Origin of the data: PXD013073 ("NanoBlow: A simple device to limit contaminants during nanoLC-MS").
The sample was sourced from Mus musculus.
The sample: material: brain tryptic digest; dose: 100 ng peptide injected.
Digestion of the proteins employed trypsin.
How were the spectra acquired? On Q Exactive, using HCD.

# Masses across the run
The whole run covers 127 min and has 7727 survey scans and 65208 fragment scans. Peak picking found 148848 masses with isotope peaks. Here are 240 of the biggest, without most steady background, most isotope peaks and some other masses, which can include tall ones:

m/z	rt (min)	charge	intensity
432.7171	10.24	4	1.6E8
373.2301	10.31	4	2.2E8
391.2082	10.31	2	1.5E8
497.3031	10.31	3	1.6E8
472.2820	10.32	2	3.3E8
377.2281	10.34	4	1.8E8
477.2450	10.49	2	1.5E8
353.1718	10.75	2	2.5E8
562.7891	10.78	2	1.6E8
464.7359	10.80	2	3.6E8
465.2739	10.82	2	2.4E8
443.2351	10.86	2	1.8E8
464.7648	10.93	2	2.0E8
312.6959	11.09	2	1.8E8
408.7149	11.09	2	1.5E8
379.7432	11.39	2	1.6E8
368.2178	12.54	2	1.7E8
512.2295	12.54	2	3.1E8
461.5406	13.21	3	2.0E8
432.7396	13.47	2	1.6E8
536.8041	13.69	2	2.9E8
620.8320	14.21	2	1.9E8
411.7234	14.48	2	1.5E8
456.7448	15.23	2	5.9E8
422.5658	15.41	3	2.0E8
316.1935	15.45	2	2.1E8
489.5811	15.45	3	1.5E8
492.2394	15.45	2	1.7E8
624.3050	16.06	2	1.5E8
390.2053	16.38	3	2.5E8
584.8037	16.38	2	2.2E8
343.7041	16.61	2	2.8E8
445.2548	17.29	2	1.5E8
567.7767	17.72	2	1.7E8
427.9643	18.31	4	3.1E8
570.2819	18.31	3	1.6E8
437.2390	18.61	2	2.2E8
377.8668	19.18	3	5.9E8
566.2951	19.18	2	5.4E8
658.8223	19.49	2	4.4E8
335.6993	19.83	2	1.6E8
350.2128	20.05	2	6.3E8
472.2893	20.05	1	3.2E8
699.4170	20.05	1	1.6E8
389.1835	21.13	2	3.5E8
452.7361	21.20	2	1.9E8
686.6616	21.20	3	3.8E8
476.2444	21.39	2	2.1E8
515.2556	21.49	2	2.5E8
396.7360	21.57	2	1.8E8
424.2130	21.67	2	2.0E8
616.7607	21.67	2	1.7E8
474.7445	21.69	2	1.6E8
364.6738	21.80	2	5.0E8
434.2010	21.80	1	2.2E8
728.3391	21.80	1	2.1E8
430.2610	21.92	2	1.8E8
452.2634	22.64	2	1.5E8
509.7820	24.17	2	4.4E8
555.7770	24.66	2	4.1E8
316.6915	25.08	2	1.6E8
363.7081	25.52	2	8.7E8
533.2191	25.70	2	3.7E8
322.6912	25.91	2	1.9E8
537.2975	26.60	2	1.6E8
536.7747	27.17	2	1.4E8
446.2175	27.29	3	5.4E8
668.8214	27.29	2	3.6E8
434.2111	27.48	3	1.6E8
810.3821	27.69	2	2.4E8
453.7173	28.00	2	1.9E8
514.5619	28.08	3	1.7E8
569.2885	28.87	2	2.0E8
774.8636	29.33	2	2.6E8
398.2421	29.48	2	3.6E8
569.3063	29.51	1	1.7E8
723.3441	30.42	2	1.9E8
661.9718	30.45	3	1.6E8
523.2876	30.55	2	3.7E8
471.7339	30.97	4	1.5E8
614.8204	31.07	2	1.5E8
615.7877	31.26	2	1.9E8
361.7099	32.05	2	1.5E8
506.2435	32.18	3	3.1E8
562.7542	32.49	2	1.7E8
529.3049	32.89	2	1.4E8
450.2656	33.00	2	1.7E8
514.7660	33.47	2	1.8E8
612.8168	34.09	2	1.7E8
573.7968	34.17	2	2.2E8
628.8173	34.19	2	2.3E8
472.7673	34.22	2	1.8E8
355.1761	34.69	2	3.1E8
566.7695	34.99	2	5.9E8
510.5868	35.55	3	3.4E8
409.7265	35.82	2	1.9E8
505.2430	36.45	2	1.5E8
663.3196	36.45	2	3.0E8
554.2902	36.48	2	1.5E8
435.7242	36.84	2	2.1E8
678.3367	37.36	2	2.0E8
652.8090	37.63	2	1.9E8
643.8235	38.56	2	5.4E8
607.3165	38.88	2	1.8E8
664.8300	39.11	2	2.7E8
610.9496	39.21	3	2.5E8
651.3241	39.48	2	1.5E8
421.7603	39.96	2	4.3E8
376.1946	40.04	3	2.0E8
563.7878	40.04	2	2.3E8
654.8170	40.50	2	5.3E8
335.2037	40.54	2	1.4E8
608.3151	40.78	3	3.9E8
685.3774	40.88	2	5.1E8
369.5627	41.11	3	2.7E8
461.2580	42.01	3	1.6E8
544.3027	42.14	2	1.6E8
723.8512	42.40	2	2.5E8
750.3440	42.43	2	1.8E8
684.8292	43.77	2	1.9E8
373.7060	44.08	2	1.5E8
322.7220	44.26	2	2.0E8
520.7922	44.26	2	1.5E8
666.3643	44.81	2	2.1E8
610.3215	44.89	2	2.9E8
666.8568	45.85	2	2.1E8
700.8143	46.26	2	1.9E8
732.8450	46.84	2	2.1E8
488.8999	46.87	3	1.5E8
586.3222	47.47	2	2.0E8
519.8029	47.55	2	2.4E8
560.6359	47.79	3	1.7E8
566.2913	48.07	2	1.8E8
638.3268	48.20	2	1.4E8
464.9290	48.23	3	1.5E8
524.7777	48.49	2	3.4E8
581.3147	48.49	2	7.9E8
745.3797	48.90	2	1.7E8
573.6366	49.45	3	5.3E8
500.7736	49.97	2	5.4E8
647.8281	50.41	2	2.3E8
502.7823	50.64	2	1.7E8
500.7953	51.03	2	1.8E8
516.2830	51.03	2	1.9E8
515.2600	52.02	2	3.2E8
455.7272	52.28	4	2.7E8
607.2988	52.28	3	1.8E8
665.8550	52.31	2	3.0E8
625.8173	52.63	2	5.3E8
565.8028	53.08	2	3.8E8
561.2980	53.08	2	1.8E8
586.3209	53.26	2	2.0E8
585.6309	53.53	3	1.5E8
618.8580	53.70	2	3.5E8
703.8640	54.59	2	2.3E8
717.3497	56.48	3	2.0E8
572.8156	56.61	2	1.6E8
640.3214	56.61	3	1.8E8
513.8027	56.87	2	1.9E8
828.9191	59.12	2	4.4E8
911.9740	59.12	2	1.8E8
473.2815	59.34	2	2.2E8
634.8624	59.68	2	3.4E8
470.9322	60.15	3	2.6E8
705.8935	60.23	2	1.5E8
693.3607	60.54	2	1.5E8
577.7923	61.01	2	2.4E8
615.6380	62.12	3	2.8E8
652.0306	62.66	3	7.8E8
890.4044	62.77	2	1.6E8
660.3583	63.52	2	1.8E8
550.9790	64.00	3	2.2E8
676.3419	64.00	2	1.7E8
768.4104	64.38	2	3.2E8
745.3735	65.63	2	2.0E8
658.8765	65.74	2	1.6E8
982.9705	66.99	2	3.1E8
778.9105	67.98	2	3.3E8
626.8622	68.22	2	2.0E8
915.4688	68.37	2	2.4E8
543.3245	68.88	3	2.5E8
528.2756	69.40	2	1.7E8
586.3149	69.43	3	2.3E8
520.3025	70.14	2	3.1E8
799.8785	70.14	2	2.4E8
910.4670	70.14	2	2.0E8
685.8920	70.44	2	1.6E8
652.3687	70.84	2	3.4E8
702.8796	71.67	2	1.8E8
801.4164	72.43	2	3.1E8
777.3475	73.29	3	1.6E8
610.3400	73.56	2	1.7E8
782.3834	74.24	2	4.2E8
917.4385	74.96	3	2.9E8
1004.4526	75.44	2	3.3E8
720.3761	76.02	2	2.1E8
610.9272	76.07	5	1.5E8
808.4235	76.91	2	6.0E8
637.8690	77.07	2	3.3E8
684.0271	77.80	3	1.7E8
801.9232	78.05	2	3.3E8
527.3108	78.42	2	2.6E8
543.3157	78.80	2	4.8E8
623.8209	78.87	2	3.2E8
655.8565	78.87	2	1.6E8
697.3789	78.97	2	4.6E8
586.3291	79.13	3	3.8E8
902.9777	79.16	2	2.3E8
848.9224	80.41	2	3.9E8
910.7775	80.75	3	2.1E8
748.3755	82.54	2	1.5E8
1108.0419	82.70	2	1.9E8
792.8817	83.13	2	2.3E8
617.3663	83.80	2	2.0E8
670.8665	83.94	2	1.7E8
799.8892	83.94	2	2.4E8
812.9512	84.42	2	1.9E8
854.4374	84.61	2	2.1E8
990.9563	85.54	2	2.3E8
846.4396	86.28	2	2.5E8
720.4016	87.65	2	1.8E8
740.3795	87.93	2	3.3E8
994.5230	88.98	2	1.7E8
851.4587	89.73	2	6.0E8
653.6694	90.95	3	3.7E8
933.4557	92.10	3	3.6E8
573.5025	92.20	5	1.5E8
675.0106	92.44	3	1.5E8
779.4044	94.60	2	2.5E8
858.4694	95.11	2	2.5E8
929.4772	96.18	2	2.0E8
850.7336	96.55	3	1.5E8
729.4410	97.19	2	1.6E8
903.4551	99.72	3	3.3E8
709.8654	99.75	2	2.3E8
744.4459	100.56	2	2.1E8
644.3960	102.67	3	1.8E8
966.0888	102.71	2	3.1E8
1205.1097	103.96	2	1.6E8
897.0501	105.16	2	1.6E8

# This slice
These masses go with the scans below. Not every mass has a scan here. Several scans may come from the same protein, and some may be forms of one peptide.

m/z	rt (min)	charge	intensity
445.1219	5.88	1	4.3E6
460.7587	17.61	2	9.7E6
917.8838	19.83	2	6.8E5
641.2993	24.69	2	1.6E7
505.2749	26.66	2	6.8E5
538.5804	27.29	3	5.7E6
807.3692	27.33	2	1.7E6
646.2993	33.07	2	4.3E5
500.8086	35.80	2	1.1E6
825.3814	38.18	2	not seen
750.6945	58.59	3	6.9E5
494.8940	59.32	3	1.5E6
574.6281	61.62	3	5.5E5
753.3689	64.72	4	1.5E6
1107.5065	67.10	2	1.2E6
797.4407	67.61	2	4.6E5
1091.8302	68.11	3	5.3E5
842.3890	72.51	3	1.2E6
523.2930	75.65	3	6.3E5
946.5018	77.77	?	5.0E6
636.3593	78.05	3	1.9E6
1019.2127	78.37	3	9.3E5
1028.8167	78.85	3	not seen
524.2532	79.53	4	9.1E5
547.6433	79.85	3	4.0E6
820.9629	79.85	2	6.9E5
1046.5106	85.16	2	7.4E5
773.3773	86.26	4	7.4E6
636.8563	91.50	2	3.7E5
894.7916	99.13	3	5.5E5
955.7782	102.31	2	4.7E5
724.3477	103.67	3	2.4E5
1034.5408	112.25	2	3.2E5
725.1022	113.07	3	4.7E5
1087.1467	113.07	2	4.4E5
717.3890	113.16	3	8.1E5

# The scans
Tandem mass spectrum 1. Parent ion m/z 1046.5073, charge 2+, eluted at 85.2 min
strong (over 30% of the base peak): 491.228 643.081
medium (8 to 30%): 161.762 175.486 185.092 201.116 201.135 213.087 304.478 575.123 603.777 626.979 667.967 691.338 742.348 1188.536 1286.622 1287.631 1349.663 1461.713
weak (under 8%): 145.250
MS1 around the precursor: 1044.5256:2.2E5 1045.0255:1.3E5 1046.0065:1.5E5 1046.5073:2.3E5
Candidate sequences: {"DPTPSMLGLC[Carbamidomethyl]GSLASIPSC[Carbamidomethyl]K at M+1": "60%"}
Protein: RUN domain-containing protein 3A (Rundc3a, O08576), if the peptide is right
Annotated peaks:
- 185.092: a_2
- 213.087: b_2
- 491.228: y_4
- 691.338: y_6
- 742.348: b_7
- 1349.663: y_13

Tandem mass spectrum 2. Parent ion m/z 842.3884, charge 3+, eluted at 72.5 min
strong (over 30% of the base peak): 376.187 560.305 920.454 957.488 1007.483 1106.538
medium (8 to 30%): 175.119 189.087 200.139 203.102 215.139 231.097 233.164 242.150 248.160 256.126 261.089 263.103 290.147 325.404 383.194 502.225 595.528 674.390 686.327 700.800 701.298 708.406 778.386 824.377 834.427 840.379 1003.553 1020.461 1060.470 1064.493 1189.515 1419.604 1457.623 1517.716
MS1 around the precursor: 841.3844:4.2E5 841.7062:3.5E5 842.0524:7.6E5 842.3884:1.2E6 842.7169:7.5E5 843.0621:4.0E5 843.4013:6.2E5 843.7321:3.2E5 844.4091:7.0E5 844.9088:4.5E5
Candidate sequences: {"SESTFEHQ[Deamidated]LETEVSSC[Carbamidomethyl]LPGTSAK": "75%"}
Protein: Rho GTPase-activating protein 21 (Arhgap21, Q6DFV3), if the peptide is right
Annotated peaks:
- 189.087: a_2
- 200.139: y_2-H2O
- 560.305: y_6
- 701.298: b_12-H2O++
- 920.454: y_9
- 1007.483: y_10
- 1060.470: b_9
- 1106.538: y_11
- 1189.515: b_10
- 1419.604: b_12

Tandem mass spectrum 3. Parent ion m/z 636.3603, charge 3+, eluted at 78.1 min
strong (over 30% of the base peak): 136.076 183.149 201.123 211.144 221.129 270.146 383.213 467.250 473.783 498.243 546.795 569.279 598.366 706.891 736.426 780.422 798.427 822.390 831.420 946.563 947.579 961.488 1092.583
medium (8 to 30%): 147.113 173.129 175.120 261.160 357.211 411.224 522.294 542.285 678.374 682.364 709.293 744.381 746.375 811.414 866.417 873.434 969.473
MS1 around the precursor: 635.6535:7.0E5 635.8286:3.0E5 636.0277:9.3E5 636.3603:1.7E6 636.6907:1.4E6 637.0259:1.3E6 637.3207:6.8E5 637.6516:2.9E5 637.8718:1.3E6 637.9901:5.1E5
Candidate sequences: {"KHSQFIGYPITLFVEK": "90%"}
Protein: Heat shock protein HSP 90-alpha (Hsp90aa1, P07901)
Annotated peaks:
- 136.076: Imm-Y
- 147.113: y_1
- 357.211: y_3-H2O
- 473.783: y_8++
- 522.294: y_4
- 736.426: y_6
- 780.422: b_7-H2O
- 798.427: b_7
- 946.563: y_8
- 961.488: b_8

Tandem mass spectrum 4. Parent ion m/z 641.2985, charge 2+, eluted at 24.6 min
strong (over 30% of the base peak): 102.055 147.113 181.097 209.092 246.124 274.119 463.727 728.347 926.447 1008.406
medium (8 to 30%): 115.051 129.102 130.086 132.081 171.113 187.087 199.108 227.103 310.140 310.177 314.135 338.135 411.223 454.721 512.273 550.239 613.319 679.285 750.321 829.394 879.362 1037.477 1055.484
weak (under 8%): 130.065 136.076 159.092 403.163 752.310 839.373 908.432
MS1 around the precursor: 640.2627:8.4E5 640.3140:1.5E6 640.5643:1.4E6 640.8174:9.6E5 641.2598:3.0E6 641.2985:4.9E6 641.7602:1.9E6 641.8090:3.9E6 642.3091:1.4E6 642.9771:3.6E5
Candidate sequences: {"EPEPTDTTTYK": "99%"}
Protein: NADH:ubiquinone oxidoreductase core subunit V3 (Ndufv3, Q3U422)
Annotated peaks:
- 102.055: a_1
- 129.102: y_1-H2O
- 130.086: y_1-NH3
- 136.076: Imm-Y
- 147.113: y_1
- 199.108: a_2
- 209.092: b_2-H2O
- 227.103: b_2
- 310.177: y_2
- 314.135: internal PTD
- 338.135: b_3-H2O
- 411.223: y_3
- 454.721: y_8-H2O++
- 463.727: y_8++
- 512.273: y_4
- 613.319: y_5
- 728.347: y_6
- 752.310: b_7-H2O
- 829.394: y_7
- 908.432: y_8-H2O
- 926.447: y_8
- 1037.477: y_9-H2O
- 1055.484: y_9
Likely co-fragmented peptide: SWEEAESQC[Carbamidomethyl]R (2+, m/z 641.26): b_2 274.119, b_3 403.163, y_4 550.239, y_5 679.285, y_6 750.321, y_7 879.362, y_8 1008.406

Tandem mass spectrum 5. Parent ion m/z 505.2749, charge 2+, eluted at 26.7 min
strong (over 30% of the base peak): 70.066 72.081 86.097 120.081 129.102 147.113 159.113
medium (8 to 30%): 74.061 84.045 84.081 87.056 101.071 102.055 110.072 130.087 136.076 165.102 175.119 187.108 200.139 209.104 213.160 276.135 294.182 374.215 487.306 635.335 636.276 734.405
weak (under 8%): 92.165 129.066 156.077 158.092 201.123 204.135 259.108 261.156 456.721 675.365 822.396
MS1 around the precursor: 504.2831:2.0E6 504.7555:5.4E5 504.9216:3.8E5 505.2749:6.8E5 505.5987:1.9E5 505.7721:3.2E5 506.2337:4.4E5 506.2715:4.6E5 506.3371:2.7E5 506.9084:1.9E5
Candidate sequences: {"FQVTTTANK": "80%"}
Protein: Serine/threonine-protein kinase WNK1 (Wnk1, P83741), if the peptide is right
Annotated peaks:
- 72.081: Imm-V
- 74.061: Imm-T
- 84.045: Imm-Q-NH3
- 84.081: Imm-K-NH3
- 87.056: Imm-N
- 101.071: Imm-Q
- 120.081: Imm-F
- 129.102: y_1-H2O
- 130.087: y_1-NH3
- 147.113: y_1
- 259.108: b_2-NH3
- 261.156: y_2
- 276.135: b_2
- 635.335: y_6
- 734.405: y_7

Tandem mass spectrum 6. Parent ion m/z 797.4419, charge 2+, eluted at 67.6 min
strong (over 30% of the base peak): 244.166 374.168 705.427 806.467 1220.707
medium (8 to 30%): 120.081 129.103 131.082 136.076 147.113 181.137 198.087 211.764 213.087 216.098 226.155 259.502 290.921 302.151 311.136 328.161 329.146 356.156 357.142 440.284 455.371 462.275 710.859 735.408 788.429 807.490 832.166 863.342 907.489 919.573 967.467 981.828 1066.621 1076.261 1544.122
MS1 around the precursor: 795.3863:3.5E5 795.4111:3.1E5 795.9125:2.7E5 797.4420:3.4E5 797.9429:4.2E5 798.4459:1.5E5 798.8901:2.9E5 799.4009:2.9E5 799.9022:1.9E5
Candidate sequences: {"QSGTPGFLTPPAPVPK": "99%"}
Protein: Serine/threonine-protein kinase WNK1 (Wnk1, P83741)
Annotated peaks:
- 120.081: Imm-F
- 129.103: y_1-H2O
- 147.113: y_1
- 198.087: b_2-H2O
- 216.098: b_2
- 226.155: y_2-H2O
- 244.166: y_2
- 302.151: internal PGF
- 356.156: b_4-H2O
- 357.142: b_4-NH3
- 374.168: b_4
- 440.284: y_4
- 462.275: internal PPAPV
- 705.427: y_7
- 788.429: p-H2O++
- 806.467: y_8
- 919.573: y_9
- 1066.621: y_10
- 1220.707: y_12

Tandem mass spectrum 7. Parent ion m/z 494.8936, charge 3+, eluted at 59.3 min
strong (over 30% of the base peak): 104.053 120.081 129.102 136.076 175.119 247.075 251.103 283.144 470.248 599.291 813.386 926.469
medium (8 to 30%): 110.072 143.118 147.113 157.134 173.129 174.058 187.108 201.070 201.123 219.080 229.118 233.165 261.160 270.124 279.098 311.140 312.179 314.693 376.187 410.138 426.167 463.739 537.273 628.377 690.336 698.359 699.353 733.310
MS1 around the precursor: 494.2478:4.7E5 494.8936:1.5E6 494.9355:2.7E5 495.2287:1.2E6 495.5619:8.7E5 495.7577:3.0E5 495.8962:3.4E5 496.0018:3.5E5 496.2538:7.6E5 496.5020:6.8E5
Candidate sequences: {"MDYFLDVESAHR": "99%"}
Protein: Phosphatase and actin regulator 1 (Phactr1, Q2M3X8)
Annotated peaks:
- 104.053: Imm-M
- 110.072: Imm-H
- 120.081: Imm-F
- 136.076: Imm-Y
- 175.119: y_1
- 201.123: internal LD-CO
- 219.080: a_2
- 229.118: internal LD
- 233.165: internal FL-CO
- 247.075: b_2
- 251.103: internal DY-CO
- 261.160: internal FL
- 279.098: internal DY
- 283.144: internal YF-CO
- 311.140: internal YF
- 312.179: y_2
- 376.187: internal FLD
- 410.138: b_3
- 426.167: internal DYF
- 463.739: y_8++
- 470.248: y_4
- 537.273: y_9++
- 599.291: y_5
- 698.359: y_6
- 813.386: y_7
- 926.469: y_8

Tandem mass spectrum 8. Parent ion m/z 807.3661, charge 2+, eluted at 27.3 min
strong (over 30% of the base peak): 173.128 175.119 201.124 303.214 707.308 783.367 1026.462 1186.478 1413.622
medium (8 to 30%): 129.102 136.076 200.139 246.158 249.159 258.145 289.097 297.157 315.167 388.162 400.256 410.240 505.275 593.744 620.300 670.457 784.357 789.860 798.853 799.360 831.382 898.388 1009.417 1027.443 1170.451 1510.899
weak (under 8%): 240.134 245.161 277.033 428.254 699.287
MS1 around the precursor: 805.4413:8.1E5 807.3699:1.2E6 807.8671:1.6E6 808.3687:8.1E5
Candidate sequences: {"TVGGIC[Carbamidomethyl]QDYDSDKR": "99%"}
Protein: Copine-6 (Cpne6, Q9Z140)
Annotated peaks:
- 136.076: Imm-Y
- 173.128: a_2
- 175.119: y_1
- 201.124: b_2
- 240.134: b_3-H2O
- 258.145: b_3
- 289.097: internal C[Carbamidomethyl]Q
- 297.157: b_4-H2O
- 303.214: y_2
- 315.167: b_4
- 400.256: a_5
- 410.240: b_5-H2O
- 428.254: b_5
- 505.275: y_4
- 593.744: y_9++
- 620.300: y_5
- 707.308: y_12++
- 783.367: y_6
- 798.853: p-NH3++
- 799.360: p-NH3++ iso1
- 831.382: b_8
- 898.388: y_7
- 1009.417: y_8-NH3
- 1026.462: y_8
- 1186.478: y_9
- 1413.622: y_12

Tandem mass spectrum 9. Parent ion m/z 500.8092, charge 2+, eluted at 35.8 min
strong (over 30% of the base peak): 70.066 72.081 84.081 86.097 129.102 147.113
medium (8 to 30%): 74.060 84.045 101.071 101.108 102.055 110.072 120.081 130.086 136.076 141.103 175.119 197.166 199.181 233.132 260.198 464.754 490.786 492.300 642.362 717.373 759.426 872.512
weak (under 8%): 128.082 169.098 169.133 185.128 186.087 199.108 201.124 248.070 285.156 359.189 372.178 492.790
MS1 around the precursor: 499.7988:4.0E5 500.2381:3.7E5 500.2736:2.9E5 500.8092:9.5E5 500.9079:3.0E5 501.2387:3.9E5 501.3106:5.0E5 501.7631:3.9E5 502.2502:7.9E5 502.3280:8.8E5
Candidate sequences: {"KLEELQLK": "99%"}
Protein: Serine/threonine-protein phosphatase 2A 56 kDa regulatory subunit alpha isoform (Ppp2r5a, Q6PD03)
Annotated peaks:
- 84.045: Imm-E-H2O
- 84.081: Imm-K-NH3
- 86.097: Imm-L/I
- 101.071: Imm-Q
- 101.108: a_1
- 102.055: Imm-E
- 129.102: y_1-H2O
- 130.086: y_1-NH3
- 147.113: y_1
- 260.198: y_2
- 372.178: internal LEE
- 492.300: p-NH3++
- 759.426: y_6
- 872.512: y_7

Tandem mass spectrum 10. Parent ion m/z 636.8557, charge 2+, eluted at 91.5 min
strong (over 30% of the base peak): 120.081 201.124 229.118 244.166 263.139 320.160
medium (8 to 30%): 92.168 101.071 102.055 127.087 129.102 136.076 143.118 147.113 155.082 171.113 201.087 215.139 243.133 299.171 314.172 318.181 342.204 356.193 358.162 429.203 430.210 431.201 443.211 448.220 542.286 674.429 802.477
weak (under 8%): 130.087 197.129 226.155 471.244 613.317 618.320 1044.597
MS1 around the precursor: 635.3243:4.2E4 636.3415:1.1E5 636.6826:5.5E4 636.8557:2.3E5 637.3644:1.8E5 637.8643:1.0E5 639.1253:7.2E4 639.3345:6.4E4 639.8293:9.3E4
Candidate sequences: {"DIELQGFLIPK": "90%"}
Protein: Cytochrome P450 (Cyp2d22, Q9JKY7)
Annotated peaks:
- 101.071: Imm-Q
- 102.055: Imm-E
- 120.081: Imm-F
- 129.102: y_1-H2O
- 130.087: y_1-NH3
- 147.113: y_1
- 201.124: a_2
- 215.139: internal IE-CO
- 226.155: y_2-H2O
- 229.118: b_2
- 243.133: internal IE
- 244.166: y_2
- 299.171: internal LQG
- 318.181: internal GFL
- 358.162: b_3
- 471.244: b_4
- 674.429: y_6
- 802.477: y_7
- 1044.597: y_9

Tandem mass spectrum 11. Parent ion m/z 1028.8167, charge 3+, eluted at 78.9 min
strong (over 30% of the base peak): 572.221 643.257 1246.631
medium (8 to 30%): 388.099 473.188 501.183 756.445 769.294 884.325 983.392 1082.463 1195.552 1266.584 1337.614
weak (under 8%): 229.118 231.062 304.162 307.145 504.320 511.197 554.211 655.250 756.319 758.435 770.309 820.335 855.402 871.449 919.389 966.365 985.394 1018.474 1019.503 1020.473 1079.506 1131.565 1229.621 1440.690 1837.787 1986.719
Candidate sequences: {"SASFNTDPYVREFGIMVKDEM[Oxidation]TDVTGR at M+3": "30%"}
Protein: Protein argonaute-2 (Ago2, Q8CJG0), if the peptide is right
Annotated peaks:
- 820.335: b_8
- 966.365: b_9-NH3
- 983.392: b_9
- 1079.506: b_19++
- 1082.463: b_10
- 1266.584: y_11

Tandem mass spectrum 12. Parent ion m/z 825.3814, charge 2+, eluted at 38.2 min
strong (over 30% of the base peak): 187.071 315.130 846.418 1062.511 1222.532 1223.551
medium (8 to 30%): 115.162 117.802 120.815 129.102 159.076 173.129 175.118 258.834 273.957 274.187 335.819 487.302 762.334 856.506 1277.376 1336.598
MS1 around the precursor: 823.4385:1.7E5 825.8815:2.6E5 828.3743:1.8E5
Candidate sequences: {"GEQLC[Carbamidomethyl]SETEENVVR": "99%"}
Protein: Ribonucleoside-diphosphate reductase subunit M2 B (Rrm2b, Q6PEE3)
Annotated peaks:
- 159.076: a_2
- 175.118: y_1
- 187.071: b_2
- 274.187: y_2
- 315.130: b_3
- 487.302: y_4
- 846.418: y_7
- 1062.511: y_9
- 1222.532: y_10

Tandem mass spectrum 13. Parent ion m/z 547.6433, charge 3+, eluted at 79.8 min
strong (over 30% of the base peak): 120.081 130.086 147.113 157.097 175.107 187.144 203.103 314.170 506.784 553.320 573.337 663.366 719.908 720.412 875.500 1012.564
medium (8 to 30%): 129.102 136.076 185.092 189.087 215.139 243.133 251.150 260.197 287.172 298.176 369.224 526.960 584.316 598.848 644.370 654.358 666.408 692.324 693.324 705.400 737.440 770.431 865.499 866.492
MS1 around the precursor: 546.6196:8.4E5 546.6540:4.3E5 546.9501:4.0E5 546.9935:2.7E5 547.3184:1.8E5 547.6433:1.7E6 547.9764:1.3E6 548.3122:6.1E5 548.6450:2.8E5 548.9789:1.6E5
Candidate sequences: {"TTIEAIHGLMSQVIK": "99%"}
Protein: COP9 signalosome complex subunit 5 (Cops5, O35864)
Annotated peaks:
- 129.102: y_1-H2O
- 130.086: y_1-NH3
- 147.113: y_1
- 175.107: a_2
- 185.092: b_2-H2O
- 187.144: internal TI-CO
- 203.103: b_2
- 215.139: internal TI
- 243.133: internal IE
- 251.150: internal IH
- 260.197: y_2
- 298.176: b_3-H2O
- 314.170: internal IEA
- 506.784: y_9++
- 598.848: y_11++
- 654.358: y_12-H2O++
- 663.366: y_12++
- 705.400: y_6
- 719.908: y_13++
- 720.412: y_13++ iso1
- 770.431: y_14++
- 875.500: y_8
- 1012.564: y_9

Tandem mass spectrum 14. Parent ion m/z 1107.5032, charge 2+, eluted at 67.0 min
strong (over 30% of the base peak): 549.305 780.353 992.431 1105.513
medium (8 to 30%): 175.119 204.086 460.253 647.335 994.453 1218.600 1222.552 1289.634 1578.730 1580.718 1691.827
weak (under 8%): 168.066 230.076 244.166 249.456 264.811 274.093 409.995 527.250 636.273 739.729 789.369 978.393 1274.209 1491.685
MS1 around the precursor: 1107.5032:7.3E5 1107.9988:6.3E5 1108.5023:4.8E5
Candidate sequences: {"STSSC[Carbamidomethyl]ISSDALLPDPYESER": "90%"}
Protein: Histone-lysine N-methyltransferase SETD7 (Setd7, Q8VHL1)
Annotated peaks:
- 175.119: y_1
- 636.273: b_6
- 780.353: y_6
- 978.393: b_10-H2O
- 992.431: y_8
- 1105.513: y_9
- 1218.600: y_10
- 1222.552: b_12
- 1289.634: y_11
- 1491.685: y_13
- 1578.730: y_14
- 1691.827: y_15

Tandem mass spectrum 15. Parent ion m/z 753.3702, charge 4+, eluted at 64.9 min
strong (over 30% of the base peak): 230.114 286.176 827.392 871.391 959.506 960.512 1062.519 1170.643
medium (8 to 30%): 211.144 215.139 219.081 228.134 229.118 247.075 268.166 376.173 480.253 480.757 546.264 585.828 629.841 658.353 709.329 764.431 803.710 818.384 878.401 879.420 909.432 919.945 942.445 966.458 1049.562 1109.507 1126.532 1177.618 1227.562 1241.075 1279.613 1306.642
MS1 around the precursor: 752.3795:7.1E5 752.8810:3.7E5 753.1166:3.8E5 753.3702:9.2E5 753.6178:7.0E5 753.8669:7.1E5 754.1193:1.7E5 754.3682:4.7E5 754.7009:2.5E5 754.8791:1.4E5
Candidate sequences: {"LATLMATEEGRPHFEVTSGSSVYHFDK at M+1": "35%"}
Protein: Histone-lysine N-methyltransferase SETD7 (Setd7, Q8VHL1), if the peptide is right
Annotated peaks:
- 268.166: b_3-H2O
- 286.176: b_3
- 376.173: y_10+++
- 546.264: y_4
- 709.329: y_5
- 803.710: y_21+++
- 827.392: y_22+++
- 878.401: y_7-NH3
- 942.445: y_25+++
- 1109.507: y_10-NH3
- 1126.532: y_10
- 1227.562: y_11

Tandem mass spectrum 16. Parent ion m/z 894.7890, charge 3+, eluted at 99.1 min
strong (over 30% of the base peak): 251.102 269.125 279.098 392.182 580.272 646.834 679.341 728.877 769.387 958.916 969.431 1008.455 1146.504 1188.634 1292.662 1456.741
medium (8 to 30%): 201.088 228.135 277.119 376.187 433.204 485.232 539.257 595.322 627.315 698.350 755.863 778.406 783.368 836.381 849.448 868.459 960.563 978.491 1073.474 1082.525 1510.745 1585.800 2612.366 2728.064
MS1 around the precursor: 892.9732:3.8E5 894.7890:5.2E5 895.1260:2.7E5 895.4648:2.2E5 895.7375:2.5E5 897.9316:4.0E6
Candidate sequences: {"EAAAAAAAAAVASAEPGNPLEAVVFEER": "95%"}
Protein: Tyrosine 3-monooxygenase (Th, P24529)
Annotated peaks:
- 201.088: b_2
- 269.125: internal PGN
- 376.187: internal VFE
- 433.204: y_3
- 485.232: b_6
- 580.272: y_4
- 627.315: b_8
- 679.341: y_5
- 698.350: b_9
- 728.877: y_13++
- 769.387: b_10
- 778.406: y_6
- 849.448: y_7
- 868.459: b_11
- 978.491: y_8
- 1188.634: y_10
- 1456.741: y_13
- 1585.800: y_14

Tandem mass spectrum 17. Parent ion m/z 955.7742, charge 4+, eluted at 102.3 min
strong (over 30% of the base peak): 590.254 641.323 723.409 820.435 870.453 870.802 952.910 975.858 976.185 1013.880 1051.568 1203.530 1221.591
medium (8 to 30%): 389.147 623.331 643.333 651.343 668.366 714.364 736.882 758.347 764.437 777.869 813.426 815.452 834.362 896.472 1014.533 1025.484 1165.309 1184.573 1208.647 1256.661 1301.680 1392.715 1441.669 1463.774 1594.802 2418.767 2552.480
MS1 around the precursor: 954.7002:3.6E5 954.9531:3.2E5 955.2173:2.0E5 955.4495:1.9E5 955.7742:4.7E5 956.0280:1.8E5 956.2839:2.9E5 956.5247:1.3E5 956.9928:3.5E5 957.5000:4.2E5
Candidate sequences: {"LGGVNNILLPQ[Deamidated]GRPPVFQQPVIFLGADVTHPPAGDGK": "15%", "LGGVNNILLPQGRPPVFQ[Deamidated]QPVIFLGADVTHPPAGDGK": "10%", "LGGVNNILLPQGRPPVFQQPVIFLGADVTHPPAGDGK at M+1": "10%", "LGGVNNILLPQGRPPVFQQ[Deamidated]PVIFLGADVTHPPAGDGK": "10%"}
Protein: Protein argonaute-2 (Ago2, Q8CJG0), if the peptide is right
Annotated peaks, taking the likeliest candidate:
- 641.323: y_7
- 651.343: b_7-NH3
- 668.366: b_7
- 764.437: b_15++
- 976.185: y_28+++
- 1013.880: y_29+++
- 1051.568: y_30+++
- 1165.309: y_33+++
- 1221.591: y_13
- 1463.774: y_28++
- 1594.802: y_16

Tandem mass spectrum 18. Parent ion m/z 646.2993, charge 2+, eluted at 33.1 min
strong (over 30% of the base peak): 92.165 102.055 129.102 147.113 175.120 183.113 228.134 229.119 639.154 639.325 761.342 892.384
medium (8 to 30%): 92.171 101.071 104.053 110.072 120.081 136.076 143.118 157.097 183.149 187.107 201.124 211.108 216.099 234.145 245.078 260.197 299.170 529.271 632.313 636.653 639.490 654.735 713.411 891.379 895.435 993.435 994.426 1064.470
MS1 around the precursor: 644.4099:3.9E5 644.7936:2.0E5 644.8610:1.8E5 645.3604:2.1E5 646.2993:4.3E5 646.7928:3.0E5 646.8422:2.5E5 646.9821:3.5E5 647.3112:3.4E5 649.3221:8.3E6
Candidate sequences: {"INATMEDVNER": "99%"}
Protein: Ubiquitin conjugation factor E4 B (Ube4b, Q9ES00)
Annotated peaks:
- 102.055: Imm-E
- 104.053: Imm-M
- 175.120: y_1
- 211.108: b_2-NH3
- 228.134: b_2
- 299.170: b_3
- 761.342: y_6
- 892.384: y_7
- 993.435: y_8
- 1064.470: y_9

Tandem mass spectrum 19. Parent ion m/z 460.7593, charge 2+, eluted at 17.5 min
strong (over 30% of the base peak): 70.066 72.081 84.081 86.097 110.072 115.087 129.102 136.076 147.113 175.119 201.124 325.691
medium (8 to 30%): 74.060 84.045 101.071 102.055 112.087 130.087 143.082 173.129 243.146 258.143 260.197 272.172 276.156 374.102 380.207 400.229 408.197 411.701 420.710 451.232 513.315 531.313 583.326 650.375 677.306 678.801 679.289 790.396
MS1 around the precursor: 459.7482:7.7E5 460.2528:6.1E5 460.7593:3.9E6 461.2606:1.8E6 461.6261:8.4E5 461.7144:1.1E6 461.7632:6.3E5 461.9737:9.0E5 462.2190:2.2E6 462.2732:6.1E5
Candidate sequences: {"GGGVHIQPR": "99%"}
Protein: NADH dehydrogenase [ubiquinone] 1 beta subcomplex subunit 2, mitochondrial (Ndufb2, Q9CPU2)
Annotated peaks:
- 70.066: Imm-P
- 72.081: Imm-V
- 84.045: Imm-Q-NH3
- 86.097: Imm-L/I
- 101.071: Imm-Q
- 110.072: Imm-H
- 112.087: Imm-R-NH3
- 175.119: y_1
- 272.172: y_2
- 325.691: y_5++
- 380.207: a_5
- 400.229: y_3
- 408.197: b_5
- 513.315: y_4
- 650.375: y_5

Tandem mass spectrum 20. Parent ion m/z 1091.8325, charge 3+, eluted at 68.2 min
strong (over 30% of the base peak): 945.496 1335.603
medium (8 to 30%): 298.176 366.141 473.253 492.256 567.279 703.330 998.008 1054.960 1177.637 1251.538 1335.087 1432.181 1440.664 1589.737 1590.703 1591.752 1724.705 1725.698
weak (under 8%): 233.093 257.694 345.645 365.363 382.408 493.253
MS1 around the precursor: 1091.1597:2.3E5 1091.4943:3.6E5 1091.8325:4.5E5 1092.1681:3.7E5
Candidate sequences: unknown

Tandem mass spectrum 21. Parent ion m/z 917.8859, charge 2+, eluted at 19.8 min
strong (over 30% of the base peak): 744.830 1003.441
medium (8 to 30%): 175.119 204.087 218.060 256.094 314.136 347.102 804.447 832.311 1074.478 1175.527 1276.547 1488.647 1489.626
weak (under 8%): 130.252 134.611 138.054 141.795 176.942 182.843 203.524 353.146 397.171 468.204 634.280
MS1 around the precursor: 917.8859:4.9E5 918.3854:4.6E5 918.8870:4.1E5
Candidate sequences: {"GC[Carbamidomethyl]EPDTTAPSGQNESER": "90%"}
Protein: Voltage-dependent R-type calcium channel subunit alpha-1E (Cacna1e, Q61290)
Annotated peaks:
- 175.119: y_1
- 218.060: b_2
- 314.136: internal PDT
- 347.102: b_3
- 634.280: y_5
- 744.830: y_14++
- 832.311: b_8
- 1003.441: y_9
- 1074.478: y_10
- 1175.527: y_11
- 1488.647: y_14

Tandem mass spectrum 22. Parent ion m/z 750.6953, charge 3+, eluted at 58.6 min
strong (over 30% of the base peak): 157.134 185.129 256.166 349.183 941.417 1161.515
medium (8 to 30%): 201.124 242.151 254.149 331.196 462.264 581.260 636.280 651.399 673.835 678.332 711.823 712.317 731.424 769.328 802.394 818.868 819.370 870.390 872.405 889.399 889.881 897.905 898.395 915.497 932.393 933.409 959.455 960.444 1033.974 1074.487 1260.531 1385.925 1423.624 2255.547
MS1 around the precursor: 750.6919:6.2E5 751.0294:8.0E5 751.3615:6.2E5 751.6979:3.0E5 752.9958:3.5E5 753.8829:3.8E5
Candidate sequences: {"ALALSGTVDNFSDSGHSEISSR": "99%"}
Protein: Rap guanine nucleotide exchange factor 2 (Rapgef2, Q8CHG7)
Annotated peaks:
- 157.134: a_2
- 185.129: b_2
- 201.124: internal LS
- 256.166: b_3
- 349.183: y_3
- 462.264: y_4
- 581.260: y_11++
- 678.332: y_6
- 711.823: y_13++
- 769.328: y_14++
- 818.868: y_15++
- 819.370: y_15++ iso1
- 889.399: y_17-NH3++
- 897.905: y_17++
- 941.417: y_18++
- 959.455: y_9
- 1074.487: y_10
- 1161.515: y_11

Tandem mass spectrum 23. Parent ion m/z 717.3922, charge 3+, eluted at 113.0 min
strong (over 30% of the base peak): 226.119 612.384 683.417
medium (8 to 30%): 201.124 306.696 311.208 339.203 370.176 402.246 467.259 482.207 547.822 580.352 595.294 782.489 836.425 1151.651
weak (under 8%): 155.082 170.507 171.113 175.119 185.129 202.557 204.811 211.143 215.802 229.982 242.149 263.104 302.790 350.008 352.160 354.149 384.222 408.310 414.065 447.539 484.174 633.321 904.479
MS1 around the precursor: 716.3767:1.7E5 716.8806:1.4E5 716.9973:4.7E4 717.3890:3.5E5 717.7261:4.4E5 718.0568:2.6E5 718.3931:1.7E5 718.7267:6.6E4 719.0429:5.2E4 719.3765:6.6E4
Candidate sequences: {"C[Pyro-carbamidomethyl]LPQIQLYGPTNVAPIINR": "70%"}
Protein: Copine-6 (Cpne6, Q9Z140), if the peptide is right
Annotated peaks:
- 155.082: internal GP
- 171.113: internal VA
- 175.119: y_1
- 211.143: internal LP
- 226.119: internal PQ
- 242.149: internal QI
- 306.696: y_5++
- 339.203: internal LPQ
- 354.149: b_3
- 402.246: y_3
- 467.259: internal PQIQ
- 482.207: b_4
- 547.822: y_10++
- 595.294: b_5
- 612.384: y_5
- 683.417: y_6
- 782.489: y_7
- 836.425: b_7
- 1151.651: y_11

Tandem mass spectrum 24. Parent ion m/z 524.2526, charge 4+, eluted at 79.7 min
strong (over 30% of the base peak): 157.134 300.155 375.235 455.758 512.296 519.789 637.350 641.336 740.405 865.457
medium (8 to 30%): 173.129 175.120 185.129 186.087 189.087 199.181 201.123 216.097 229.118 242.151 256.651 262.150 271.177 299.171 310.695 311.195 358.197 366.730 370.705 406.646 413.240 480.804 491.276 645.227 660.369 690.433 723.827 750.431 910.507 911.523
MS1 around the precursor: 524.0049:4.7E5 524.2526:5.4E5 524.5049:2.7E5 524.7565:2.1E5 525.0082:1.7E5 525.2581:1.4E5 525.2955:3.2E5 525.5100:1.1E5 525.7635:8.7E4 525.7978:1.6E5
Candidate sequences: {"ELNEFKSTEM[Oxidation]EVHELSR": "80%", "ELNEFKSTEM[Oxidation]EVEHLSR": "10%"}
Protein: Phosphatase and actin regulator 1 (Phactr1, Q2M3X8), if the peptide is right
Annotated peaks, taking the likeliest candidate:
- 175.120: y_1
- 262.150: y_2
- 370.705: y_6++
- 375.235: y_3
- 641.336: y_5
- 740.405: y_6

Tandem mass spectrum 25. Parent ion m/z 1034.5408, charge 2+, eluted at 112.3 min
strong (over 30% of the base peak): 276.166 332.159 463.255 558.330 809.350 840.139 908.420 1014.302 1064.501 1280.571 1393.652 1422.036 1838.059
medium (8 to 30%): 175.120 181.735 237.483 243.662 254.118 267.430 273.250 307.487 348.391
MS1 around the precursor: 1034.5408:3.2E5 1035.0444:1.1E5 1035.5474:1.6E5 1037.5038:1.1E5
Candidate sequences: {"YSVLLVLTDGVVSDMAETR": "90%"}
Protein: Copine-6 (Cpne6, Q9Z140)
Annotated peaks:
- 175.120: y_1
- 276.166: y_2
- 332.159: b_3-H2O
- 463.255: b_4
- 558.330: b_5-H2O
- 809.350: y_7
- 908.420: y_8
- 1064.501: y_10
- 1280.571: y_12
- 1393.652: y_13

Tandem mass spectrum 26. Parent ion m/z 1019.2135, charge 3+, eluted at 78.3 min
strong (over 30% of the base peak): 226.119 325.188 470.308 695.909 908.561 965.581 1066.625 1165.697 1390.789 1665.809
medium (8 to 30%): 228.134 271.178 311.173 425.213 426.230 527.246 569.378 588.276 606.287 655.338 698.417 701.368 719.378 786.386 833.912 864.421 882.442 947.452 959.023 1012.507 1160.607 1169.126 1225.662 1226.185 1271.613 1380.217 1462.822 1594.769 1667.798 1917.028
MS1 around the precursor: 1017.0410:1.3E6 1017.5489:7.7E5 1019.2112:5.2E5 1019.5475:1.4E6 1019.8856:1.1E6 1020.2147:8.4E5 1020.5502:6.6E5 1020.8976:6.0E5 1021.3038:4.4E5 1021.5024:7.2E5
Candidate sequences: {"IGGAGSYIYEKPQTEAPQVTGPIEVPVVR": "99%"}
Protein: Cysteine-rich protein 2 (Crip2, Q9DCT8)
Annotated peaks:
- 226.119: internal PQ
- 228.134: b_3
- 325.188: internal PQV
- 425.213: b_6-H2O
- 470.308: y_4
- 527.246: internal SYIY
- 569.378: y_5
- 588.276: b_7-H2O
- 606.287: b_7
- 695.909: y_13++
- 698.417: y_6
- 701.368: b_8-H2O
- 719.378: b_8
- 864.421: b_9-H2O
- 882.442: b_9
- 908.561: y_8
- 959.023: y_18++
- 965.581: y_9
- 1066.625: y_10
- 1160.607: y_21-NH3++
- 1165.697: y_11
- 1169.126: y_21++
- 1225.662: y_22++
- 1390.789: y_13
- 1594.769: b_15
- 1665.809: b_16
- 1917.028: y_18

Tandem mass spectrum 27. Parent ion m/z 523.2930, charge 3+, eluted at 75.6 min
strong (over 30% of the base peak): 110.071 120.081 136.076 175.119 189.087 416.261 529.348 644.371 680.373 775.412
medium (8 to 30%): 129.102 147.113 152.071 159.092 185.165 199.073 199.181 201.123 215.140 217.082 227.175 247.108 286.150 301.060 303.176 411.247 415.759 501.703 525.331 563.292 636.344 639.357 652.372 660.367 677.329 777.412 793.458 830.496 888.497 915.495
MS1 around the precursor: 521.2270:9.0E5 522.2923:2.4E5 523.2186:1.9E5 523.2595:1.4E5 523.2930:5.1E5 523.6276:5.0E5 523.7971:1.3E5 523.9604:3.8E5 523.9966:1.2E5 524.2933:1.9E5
Candidate sequences: {"ERPPTVIMDLIQR": "99%"}
Protein: Serine/threonine-protein kinase TAO2 (Taok2, Q6ZQ29)
Annotated peaks:
- 175.119: y_1
- 286.150: b_2
- 303.176: y_2
- 416.261: y_3
- 529.348: y_4
- 563.292: b_5-H2O
- 639.357: internal PPTVIM
- 644.371: y_5
- 680.373: b_6
- 775.412: y_6
- 793.458: b_7
- 888.497: y_7

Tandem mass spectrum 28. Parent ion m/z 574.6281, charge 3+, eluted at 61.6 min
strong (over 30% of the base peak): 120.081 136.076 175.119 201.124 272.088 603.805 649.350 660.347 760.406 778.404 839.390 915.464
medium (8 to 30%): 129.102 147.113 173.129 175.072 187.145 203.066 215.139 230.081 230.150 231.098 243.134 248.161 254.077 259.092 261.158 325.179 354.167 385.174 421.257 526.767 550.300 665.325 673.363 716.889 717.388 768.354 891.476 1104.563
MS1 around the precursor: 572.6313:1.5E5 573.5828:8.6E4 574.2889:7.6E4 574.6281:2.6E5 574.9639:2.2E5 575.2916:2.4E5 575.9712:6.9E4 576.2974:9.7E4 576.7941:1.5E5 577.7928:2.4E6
Candidate sequences: {"DSSILGPHHLDEFVR": "99%"}
Protein: Voltage-dependent R-type calcium channel subunit alpha-1E (Cacna1e, Q61290)
Annotated peaks:
- 120.081: Imm-F
- 173.129: internal SI-CO
- 175.072: a_2
- 175.119: y_1
- 201.124: internal SI
- 203.066: b_2
- 272.088: b_3-H2O
- 385.174: b_4-H2O
- 421.257: y_3
- 526.767: y_8++
- 550.300: y_4
- 603.805: y_10++
- 660.347: y_11++
- 665.325: y_5
- 716.889: y_12++
- 717.388: y_12++ iso1
- 760.406: y_13++
- 778.404: y_6
- 915.464: y_7

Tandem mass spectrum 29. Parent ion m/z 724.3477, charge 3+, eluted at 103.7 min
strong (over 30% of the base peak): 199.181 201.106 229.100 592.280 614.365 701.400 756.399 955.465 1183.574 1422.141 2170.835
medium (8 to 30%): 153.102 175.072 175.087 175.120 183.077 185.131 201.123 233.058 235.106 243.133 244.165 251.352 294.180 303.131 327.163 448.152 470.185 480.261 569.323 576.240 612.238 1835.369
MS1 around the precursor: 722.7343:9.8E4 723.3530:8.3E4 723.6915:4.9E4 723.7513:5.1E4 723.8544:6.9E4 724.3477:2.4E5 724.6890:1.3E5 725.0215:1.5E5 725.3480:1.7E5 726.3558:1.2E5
Candidate sequences: unassigned

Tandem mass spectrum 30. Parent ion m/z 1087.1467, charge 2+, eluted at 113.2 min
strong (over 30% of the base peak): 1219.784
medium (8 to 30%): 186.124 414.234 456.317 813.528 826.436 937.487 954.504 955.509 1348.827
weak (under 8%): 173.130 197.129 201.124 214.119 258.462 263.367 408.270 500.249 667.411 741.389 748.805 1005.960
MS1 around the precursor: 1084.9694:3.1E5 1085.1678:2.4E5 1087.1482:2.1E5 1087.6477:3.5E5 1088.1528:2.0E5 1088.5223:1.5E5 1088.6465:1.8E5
Candidate sequences: {"NVLSGQNLQPPVIPLFPVIK": "90%"}
Protein: Rap guanine nucleotide exchange factor 2 (Rapgef2, Q8CHG7)
Annotated peaks:
- 173.130: internal LS-CO
- 186.124: a_2
- 197.129: internal PV
- 201.124: internal LS
- 214.119: b_2
- 414.234: b_4
- 456.317: y_4
- 813.528: y_7
- 826.436: b_8
- 937.487: b_9-NH3
- 954.504: b_9
- 955.509: b_9 iso1
- 1219.784: y_11

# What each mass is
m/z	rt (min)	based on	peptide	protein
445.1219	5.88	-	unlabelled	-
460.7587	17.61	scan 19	GGGVHIQPR	Ndufb2
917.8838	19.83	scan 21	GC[Carbamidomethyl]EPDTTAPSGQNESER	Cacna1e
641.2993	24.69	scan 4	EPEPTDTTTYK	Ndufv3
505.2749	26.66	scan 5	FQVTTTANK (uncertain)	Wnk1, if the peptide is right
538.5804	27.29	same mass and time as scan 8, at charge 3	TVGGIC[Carbamidomethyl]QDYDSDKR	Cpne6
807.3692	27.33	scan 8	TVGGIC[Carbamidomethyl]QDYDSDKR	Cpne6
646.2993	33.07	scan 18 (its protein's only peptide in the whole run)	INATMEDVNER	Ube4b (rests on one peptide)
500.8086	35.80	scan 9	KLEELQLK	Ppp2r5a
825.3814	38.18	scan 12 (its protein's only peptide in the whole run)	GEQLC[Carbamidomethyl]SETEENVVR	Rrm2b (rests on one peptide)
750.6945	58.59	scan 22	ALALSGTVDNFSDSGHSEISSR	Rapgef2
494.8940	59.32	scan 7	MDYFLDVESAHR	Phactr1
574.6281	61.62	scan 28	DSSILGPHHLDEFVR	Cacna1e
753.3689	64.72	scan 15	LATLMATEEGRPHFEVTSGSSVYHFDK at M+1 (only a guess)	Setd7, if the peptide is right
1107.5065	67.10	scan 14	STSSC[Carbamidomethyl]ISSDALLPDPYESER	Setd7
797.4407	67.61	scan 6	QSGTPGFLTPPAPVPK	Wnk1
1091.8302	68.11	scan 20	unlabelled	-
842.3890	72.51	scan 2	SESTFEHQ[Deamidated]LETEVSSC[Carbamidomethyl]LPGTSAK (uncertain)	Arhgap21, if the peptide is right
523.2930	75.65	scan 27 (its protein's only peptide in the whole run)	ERPPTVIMDLIQR	Taok2 (rests on one peptide)
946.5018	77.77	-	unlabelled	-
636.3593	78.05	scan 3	KHSQFIGYPITLFVEK	Hsp90aa1
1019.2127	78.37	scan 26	IGGAGSYIYEKPQTEAPQVTGPIEVPVVR	Crip2
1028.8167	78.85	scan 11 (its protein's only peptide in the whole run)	SASFNTDPYVREFGIMVKDEM[Oxidation]TDVTGR at M+3 (only a guess)	Ago2, if the peptide is right (rests on one peptide)
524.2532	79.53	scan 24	ELNEFKSTEM[Oxidation]EVHELSR (uncertain)	Phactr1, if the peptide is right
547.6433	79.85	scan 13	TTIEAIHGLMSQVIK	Cops5
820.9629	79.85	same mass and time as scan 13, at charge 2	TTIEAIHGLMSQVIK	Cops5
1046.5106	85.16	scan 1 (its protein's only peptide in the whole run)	DPTPSMLGLC[Carbamidomethyl]GSLASIPSC[Carbamidomethyl]K at M+1 (uncertain)	Rundc3a, if the peptide is right (rests on one peptide)
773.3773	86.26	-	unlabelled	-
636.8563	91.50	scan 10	DIELQGFLIPK	Cyp2d22
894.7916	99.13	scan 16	EAAAAAAAAAVASAEPGNPLEAVVFEER	Th
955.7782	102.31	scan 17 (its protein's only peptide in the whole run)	LGGVNNILLPQ[Deamidated]GRPPVFQQPVIFLGADVTHPPAGDGK (only a guess)	Ago2, if the peptide is right (rests on one peptide)
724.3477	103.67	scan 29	unlabelled	-
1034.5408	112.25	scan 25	YSVLLVLTDGVVSDMAETR	Cpne6
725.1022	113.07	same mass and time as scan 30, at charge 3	NVLSGQNLQPPVIPLFPVIK	Rapgef2
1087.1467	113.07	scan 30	NVLSGQNLQPPVIPLFPVIK	Rapgef2
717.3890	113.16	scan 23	C[Pyro-carbamidomethyl]LPQIQLYGPTNVAPIINR (uncertain)	Cpne6, if the peptide is right

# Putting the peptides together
- Scans 8 and 25: 2 peptides of Copine-6 (Cpne6, Q9Z140). These scans cover residues 343-356 and 435-453 of its 557 residues. Scan 23 may belong here too.
- Scans 21 and 28: 2 peptides of Voltage-dependent R-type calcium channel subunit alpha-1E (Cacna1e, Q61290). These scans cover residues 1680-1696 and 1735-1749 of its 2272 residues.
- Scans 22 and 30: 2 peptides of Rap guanine nucleotide exchange factor 2 (Rapgef2, Q8CHG7). These scans cover residues 855-874 and 1129-1150 of its 1496 residues.